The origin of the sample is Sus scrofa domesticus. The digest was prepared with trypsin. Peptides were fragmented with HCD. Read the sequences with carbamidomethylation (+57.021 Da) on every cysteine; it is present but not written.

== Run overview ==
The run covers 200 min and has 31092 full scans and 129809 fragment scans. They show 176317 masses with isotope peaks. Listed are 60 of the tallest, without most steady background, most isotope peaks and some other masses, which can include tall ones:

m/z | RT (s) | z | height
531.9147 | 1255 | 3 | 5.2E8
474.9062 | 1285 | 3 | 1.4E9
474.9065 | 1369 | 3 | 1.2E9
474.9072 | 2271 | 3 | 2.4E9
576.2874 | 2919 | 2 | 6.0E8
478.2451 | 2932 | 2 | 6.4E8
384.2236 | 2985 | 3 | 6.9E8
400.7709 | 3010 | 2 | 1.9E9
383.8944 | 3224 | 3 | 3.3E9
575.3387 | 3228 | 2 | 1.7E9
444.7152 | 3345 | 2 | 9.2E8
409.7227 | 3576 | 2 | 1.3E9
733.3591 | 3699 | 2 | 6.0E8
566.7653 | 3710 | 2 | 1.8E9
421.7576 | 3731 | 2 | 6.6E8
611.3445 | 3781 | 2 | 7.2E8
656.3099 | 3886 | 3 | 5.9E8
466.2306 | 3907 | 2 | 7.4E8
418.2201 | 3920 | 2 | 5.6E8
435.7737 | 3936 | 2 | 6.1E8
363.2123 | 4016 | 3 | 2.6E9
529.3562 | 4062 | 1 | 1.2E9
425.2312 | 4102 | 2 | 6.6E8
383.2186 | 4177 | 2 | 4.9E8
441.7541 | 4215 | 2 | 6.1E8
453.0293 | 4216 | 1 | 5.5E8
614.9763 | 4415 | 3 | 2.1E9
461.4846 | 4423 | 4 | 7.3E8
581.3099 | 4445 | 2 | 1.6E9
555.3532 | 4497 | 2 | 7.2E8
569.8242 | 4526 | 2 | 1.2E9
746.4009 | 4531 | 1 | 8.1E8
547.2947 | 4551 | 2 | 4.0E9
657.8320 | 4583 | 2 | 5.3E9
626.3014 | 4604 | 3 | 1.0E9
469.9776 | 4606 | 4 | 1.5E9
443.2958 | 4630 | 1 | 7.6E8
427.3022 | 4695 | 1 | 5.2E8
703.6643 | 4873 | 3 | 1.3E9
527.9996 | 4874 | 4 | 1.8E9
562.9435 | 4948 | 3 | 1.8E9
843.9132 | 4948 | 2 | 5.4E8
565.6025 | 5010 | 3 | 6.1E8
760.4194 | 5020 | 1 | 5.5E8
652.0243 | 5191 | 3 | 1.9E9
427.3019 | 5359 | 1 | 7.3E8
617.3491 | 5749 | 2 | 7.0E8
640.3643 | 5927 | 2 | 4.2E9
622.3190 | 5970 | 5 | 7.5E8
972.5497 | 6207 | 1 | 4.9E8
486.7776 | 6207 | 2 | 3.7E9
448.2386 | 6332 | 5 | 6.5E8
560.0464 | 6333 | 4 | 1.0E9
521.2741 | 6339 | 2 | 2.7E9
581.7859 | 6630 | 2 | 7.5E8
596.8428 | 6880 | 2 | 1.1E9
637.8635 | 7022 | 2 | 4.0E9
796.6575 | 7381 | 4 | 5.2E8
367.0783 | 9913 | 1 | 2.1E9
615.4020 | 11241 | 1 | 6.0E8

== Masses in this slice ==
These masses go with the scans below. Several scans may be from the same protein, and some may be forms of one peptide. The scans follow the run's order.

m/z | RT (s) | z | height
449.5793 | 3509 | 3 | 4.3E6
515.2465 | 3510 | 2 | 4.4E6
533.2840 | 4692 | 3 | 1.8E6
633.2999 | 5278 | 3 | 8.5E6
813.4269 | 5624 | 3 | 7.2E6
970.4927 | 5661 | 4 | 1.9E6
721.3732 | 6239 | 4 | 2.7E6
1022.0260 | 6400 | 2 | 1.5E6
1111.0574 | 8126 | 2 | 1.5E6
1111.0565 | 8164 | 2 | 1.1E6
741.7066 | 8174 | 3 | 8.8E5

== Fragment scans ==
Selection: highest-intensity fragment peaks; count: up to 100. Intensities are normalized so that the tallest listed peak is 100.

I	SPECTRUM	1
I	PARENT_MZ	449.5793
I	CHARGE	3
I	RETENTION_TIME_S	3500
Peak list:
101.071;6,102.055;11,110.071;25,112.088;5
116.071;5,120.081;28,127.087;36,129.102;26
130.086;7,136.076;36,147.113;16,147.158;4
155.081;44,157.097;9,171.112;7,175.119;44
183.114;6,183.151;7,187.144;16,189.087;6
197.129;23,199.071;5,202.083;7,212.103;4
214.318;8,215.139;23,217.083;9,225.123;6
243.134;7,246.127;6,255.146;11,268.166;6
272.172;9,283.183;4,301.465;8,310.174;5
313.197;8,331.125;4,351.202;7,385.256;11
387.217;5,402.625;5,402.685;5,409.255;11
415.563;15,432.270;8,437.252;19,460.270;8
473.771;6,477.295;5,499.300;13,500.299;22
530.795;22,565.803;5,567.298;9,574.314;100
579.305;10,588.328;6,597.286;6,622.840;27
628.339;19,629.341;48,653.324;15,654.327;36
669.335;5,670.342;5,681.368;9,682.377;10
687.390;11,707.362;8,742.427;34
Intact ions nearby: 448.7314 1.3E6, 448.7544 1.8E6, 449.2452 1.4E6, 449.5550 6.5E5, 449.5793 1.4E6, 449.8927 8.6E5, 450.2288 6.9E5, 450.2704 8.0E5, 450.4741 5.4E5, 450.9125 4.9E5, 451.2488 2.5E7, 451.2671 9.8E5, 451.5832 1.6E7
ID: TPSNELYRPLR isolated at M+1, 99%
From: Programmed cell death 6-interacting protein (PDCD6IP, A0A8D0Q6H0)
Ion assignments:
574.314 → y9^2
175.119 → y1
136.076 → Imm-Y
622.840 → y10^2
530.795 → y8^2
415.563 → y10^3
102.055 → Imm-E
687.390 → y5-NH3
409.255 → y6^2
385.256 → y3
171.112 → a2
112.088 → Imm-R-NH3
565.803 → y9-NH3^2
331.125 → int. SNE

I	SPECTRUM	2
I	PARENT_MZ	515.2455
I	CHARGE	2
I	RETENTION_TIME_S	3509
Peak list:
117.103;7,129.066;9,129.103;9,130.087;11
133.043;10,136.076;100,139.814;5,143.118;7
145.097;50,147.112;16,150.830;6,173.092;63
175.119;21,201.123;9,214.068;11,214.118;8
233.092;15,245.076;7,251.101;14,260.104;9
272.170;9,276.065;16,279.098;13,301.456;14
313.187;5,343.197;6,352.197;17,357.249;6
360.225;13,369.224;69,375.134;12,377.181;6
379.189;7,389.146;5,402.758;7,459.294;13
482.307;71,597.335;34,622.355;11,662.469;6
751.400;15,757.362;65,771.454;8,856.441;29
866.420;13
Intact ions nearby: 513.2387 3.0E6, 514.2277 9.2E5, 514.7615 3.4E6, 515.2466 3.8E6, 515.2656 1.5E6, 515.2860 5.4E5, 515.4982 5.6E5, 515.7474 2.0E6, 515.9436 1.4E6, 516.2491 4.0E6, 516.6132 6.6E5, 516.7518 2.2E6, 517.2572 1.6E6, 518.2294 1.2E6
ID: YDEYVNVK, 99%
From: Programmed cell death 6-interacting protein (PDCD6IP, A0A8D0Q6H0)
Ion assignments:
136.076 → Imm-Y
147.112 → y1
751.400 → y6
251.101 → a2
360.225 → y3
459.294 → y4
866.420 → y7
279.098 → b2
130.087 → y1-NH3
622.355 → y5
129.103 → y1-H2O
377.181 → int. YVN
343.197 → y3-NH3
313.187 → int. VNV

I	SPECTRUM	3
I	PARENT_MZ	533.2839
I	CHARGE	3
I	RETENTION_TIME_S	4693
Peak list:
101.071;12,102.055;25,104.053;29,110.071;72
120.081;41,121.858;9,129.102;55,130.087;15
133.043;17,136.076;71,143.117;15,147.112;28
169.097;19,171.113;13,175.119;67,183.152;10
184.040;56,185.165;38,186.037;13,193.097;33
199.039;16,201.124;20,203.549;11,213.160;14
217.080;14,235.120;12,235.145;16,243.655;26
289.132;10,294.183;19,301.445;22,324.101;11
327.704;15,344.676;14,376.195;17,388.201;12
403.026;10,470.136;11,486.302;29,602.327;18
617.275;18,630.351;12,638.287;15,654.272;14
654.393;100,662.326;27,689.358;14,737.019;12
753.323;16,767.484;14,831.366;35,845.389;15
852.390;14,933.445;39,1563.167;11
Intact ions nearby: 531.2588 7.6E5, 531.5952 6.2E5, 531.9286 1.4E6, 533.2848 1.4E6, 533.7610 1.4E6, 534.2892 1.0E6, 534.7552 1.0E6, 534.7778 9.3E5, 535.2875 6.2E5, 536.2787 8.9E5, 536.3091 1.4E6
ID: CKVNN[+0.9840]VDLPAPITR, 35% / CKVN[+0.9840]NVDLPAPITR, 25%
From: IgG heavy chain (IGHG, L8B0U3), if the peptide is right
Ion assignments under the best match:
654.393 → y6
175.119 → y1
831.366 → b7
486.302 → y4
243.655 → y4^2
617.275 → b5
133.043 → a1
235.145 → y4-NH3^2
327.704 → y6^2
767.484 → y7
388.201 → b3
289.132 → b2

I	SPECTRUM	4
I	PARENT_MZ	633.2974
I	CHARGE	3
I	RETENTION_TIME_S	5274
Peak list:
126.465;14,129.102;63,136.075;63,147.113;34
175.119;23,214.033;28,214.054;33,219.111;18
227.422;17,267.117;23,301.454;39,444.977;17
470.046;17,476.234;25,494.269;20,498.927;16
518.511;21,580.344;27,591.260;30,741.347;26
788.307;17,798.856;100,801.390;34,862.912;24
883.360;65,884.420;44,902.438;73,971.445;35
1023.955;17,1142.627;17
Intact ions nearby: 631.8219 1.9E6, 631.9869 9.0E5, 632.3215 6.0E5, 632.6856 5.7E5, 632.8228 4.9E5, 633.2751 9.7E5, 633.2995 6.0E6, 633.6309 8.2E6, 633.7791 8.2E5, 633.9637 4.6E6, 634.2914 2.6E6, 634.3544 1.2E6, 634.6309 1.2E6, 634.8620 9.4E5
ID: LGLMRDDTIYEDDDVK, 90%
From: Cytochrome b-c1 complex subunit 7 (UQCRB, A0A4X1U2M7)
Ion assignments:
902.438 → b8
883.360 → y7
136.075 → Imm-Y
129.102 → y1-H2O
884.420 → b8-H2O
147.113 → y1
801.390 → b7
591.260 → y5
476.234 → y4

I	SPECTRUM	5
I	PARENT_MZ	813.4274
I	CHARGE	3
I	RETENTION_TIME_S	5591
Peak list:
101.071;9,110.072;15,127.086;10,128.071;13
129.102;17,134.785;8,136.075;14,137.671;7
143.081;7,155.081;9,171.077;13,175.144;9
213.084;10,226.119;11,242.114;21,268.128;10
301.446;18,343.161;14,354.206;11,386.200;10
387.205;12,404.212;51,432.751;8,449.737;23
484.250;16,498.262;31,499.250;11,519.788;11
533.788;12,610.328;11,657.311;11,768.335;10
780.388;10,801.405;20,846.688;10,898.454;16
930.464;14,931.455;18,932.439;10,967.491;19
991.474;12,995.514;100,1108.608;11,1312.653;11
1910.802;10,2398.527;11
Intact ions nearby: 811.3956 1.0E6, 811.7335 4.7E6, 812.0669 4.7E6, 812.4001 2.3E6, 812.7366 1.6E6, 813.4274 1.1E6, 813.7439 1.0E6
ID: AIGQSREPQVYTLPPPAEELSR, 90%
From: IgG heavy chain (IGHG, L8B0U3)
Ion assignments:
995.514 → y9
498.262 → y9^2
449.737 → y8^2
801.405 → y7
967.491 → b9
484.250 → b9^2
898.454 → y8
136.075 → Imm-Y
533.788 → b10^2
1312.653 → b12-H2O
1108.608 → y10
386.200 → int. IGQS
101.071 → Imm-Q

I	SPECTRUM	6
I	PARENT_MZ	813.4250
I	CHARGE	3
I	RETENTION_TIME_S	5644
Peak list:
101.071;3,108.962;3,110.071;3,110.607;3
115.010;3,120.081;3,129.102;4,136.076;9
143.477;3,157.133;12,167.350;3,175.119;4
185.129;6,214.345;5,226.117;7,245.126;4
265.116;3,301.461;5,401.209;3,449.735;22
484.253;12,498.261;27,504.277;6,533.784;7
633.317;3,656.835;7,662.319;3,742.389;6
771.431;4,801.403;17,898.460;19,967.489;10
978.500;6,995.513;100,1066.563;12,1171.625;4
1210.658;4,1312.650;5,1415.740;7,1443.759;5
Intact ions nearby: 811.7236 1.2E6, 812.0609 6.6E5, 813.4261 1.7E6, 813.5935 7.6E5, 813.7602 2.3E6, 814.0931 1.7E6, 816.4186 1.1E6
Same precursor as scan 5. Shared peaks include that scan's b9, b9^2, b10^2, y7, y8, y8^2, y9 and y9^2.
ID: AIGQSREPQVYTLPPPAEELSR, 90%
From: IgG heavy chain (IGHG, L8B0U3)
Ion assignments:
995.513 → y9
498.261 → y9^2
449.735 → y8^2
898.460 → y8
801.403 → y7
157.133 → a2
1066.563 → b10
484.253 → b9^2
967.489 → b9
136.076 → Imm-Y
656.835 → b12-H2O^2
533.784 → b10^2
226.117 → int. PQ
185.129 → b2
742.389 → b7
504.277 → y4
1312.650 → b12-H2O
1443.759 → b13
175.119 → y1
245.126 → y2-NH3
265.116 → int. YT
401.209 → y7^2
101.071 → Imm-Q
633.317 → y5

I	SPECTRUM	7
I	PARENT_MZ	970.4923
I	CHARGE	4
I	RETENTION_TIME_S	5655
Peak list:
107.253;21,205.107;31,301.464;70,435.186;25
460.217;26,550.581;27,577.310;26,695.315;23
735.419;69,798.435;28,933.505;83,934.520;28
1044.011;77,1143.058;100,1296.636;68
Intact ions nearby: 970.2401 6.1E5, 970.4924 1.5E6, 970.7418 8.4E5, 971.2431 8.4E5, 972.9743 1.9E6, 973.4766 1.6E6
ID: DLQQSIAREPSAPSIPTPAYQSSPAGGHTPTPPTPAPR isolated at M+1, 60%
From: Programmed cell death 6-interacting protein (PDCD6IP, A0A8D0Q6H0), if the peptide is right
Ion assignments:
1143.058 → y23^2
933.505 → y9
1044.011 → y21^2
1296.636 → b12
460.217 → int. PAYQ
577.310 → y11-H2O^2

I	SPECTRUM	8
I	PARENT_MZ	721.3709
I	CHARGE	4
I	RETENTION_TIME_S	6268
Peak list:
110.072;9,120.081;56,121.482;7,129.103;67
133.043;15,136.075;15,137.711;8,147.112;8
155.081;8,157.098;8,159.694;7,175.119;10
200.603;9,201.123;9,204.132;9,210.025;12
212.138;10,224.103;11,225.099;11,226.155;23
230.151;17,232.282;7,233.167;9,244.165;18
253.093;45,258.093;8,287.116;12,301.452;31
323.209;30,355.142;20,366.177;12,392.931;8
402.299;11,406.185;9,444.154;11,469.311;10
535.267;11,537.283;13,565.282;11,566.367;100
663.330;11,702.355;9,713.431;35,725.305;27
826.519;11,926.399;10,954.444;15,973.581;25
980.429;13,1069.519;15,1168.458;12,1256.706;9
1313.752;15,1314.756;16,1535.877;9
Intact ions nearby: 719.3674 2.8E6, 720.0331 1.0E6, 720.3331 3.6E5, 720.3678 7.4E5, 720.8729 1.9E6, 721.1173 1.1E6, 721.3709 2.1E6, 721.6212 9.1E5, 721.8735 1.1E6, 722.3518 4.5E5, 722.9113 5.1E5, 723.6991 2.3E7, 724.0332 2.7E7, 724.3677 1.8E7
ID: TKPPCPICPGCEVAGPSVFIFPPKPK isolated at M+2, 90%
From: IgG heavy chain (IGHG, L8B0U3)
Ion assignments:
566.367 → y5
129.103 → y1-H2O
120.081 → Imm-F
713.431 → y6
323.209 → int. KPP
725.305 → int. PPCPIC
973.581 → y8
226.155 → y2-H2O
355.142 → int. PPC
244.165 → y2
230.151 → b2
1314.756 → y12 M+1
954.444 → b8
133.043 → Imm-C(cam)
1313.752 → y12
663.330 → b6-H2O
444.154 → int. PGCE
826.519 → y7
565.282 → int. PPCPI
212.138 → b2-H2O
469.311 → y4
147.112 → y1

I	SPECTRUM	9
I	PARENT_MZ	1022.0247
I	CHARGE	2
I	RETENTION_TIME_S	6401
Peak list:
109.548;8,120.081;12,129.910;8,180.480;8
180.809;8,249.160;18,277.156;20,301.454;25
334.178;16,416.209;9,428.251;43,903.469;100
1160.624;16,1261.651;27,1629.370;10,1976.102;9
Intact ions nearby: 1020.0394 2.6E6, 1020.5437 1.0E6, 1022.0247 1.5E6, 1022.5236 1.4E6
ID: LYVQNYTSAVPGTCLTVR isolated at M+1, 60%
From: Sorting nexin-27 (A0A4X1W0W3), if the peptide is right
Ion assignments:
903.469 → y8
1261.651 → y12
277.156 → b2
249.160 → a2
1160.624 → y11

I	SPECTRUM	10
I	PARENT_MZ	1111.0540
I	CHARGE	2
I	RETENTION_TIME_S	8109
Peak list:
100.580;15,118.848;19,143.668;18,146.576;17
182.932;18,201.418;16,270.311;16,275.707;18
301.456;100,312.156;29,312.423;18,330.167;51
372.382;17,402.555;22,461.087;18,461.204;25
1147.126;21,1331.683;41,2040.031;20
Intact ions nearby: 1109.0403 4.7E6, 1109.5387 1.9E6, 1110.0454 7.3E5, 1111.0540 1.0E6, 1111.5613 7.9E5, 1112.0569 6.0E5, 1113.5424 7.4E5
ID: DTLMISQTPEVTCVVVDVSK, 60%
From: IgG heavy chain (IGHG, L8B0U3), if the peptide is right
Ion assignments:
330.167 → b3
1331.683 → y12
312.156 → b3-H2O
461.204 → b4

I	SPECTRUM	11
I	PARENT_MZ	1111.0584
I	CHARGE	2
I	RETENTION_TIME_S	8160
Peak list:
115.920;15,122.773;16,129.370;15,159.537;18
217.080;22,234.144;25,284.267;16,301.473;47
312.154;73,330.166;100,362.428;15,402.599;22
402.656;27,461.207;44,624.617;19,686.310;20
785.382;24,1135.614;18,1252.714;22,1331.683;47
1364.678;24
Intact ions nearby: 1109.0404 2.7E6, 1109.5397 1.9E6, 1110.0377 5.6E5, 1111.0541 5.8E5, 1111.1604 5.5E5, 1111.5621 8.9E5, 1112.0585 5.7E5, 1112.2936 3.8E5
ID: DTLMISQTPEVTCVVVDVSK, 90%
From: IgG heavy chain (IGHG, L8B0U3)
Ion assignments:
330.166 → b3
312.154 → b3-H2O
1331.683 → y12
461.207 → b4
234.144 → y2
217.080 → b2

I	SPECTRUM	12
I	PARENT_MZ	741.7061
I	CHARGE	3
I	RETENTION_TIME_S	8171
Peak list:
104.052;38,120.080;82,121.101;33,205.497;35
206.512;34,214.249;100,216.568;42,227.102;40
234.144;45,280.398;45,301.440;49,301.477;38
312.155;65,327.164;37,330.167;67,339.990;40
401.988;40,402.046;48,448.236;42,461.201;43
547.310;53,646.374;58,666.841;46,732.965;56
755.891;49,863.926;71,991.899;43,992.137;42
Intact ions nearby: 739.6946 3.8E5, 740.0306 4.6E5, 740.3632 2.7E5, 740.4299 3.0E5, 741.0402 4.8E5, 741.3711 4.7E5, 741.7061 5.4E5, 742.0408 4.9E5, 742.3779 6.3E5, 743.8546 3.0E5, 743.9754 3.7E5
ID: DTLMISQTPEVTCVVVDVSK isolated at M+2, 80% / DTLMISQ[+0.9840]TPEVTCVVVDVSK isolated at M+1, 10%
The 1 Da shift has two readings: isotope or deamidation.
From: IgG heavy chain (IGHG, L8B0U3)
Ion assignments under the best match:
330.167 → b3
312.155 → b3-H2O
646.374 → y6
547.310 → y5
234.144 → y2
461.201 → b4
448.236 → y4
104.052 → Imm-M
327.164 → int. QTP

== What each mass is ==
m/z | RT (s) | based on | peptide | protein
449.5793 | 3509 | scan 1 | TPSNELYRPLR isolated at M+1 | PDCD6IP
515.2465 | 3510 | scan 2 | YDEYVNVK | PDCD6IP
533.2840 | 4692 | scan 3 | CKVNN[+0.9840]VDLPAPITR (only a guess) | IGHG, if the peptide is right
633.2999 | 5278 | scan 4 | LGLMRDDTIYEDDDVK | UQCRB
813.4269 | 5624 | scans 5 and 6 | AIGQSREPQVYTLPPPAEELSR | IGHG
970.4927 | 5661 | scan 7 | DLQQSIAREPSAPSIPTPAYQSSPAGGHTPTPPTPAPR isolated at M+1 (uncertain) | PDCD6IP, if the peptide is right
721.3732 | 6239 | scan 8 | TKPPCPICPGCEVAGPSVFIFPPKPK isolated at M+2 | IGHG
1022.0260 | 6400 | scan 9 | LYVQNYTSAVPGTCLTVR isolated at M+1 (uncertain) | Sorting nexin-27 (A0A4X1W0W3), if the peptide is right
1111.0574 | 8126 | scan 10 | DTLMISQTPEVTCVVVDVSK (uncertain) | IGHG, if the peptide is right
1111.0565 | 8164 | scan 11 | DTLMISQTPEVTCVVVDVSK | IGHG
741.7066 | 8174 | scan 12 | DTLMISQTPEVTCVVVDVSK isolated at M+2 (uncertain) | IGHG

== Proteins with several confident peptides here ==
- Scans 1 and 2: 2 peptides of Programmed cell death 6-interacting protein (PDCD6IP, A0A8D0Q6H0). These scans cover residues 296-303 and 484-494 of its 885 residues. Scan 7 may belong here too.
- Scans 5, 6, 8, 11 and 12: 3 peptides of IgG heavy chain (IGHG, L8B0U3). These scans cover residues 243-288 and 359-380 of its 469 residues. Scans 3 and 10 may belong here too.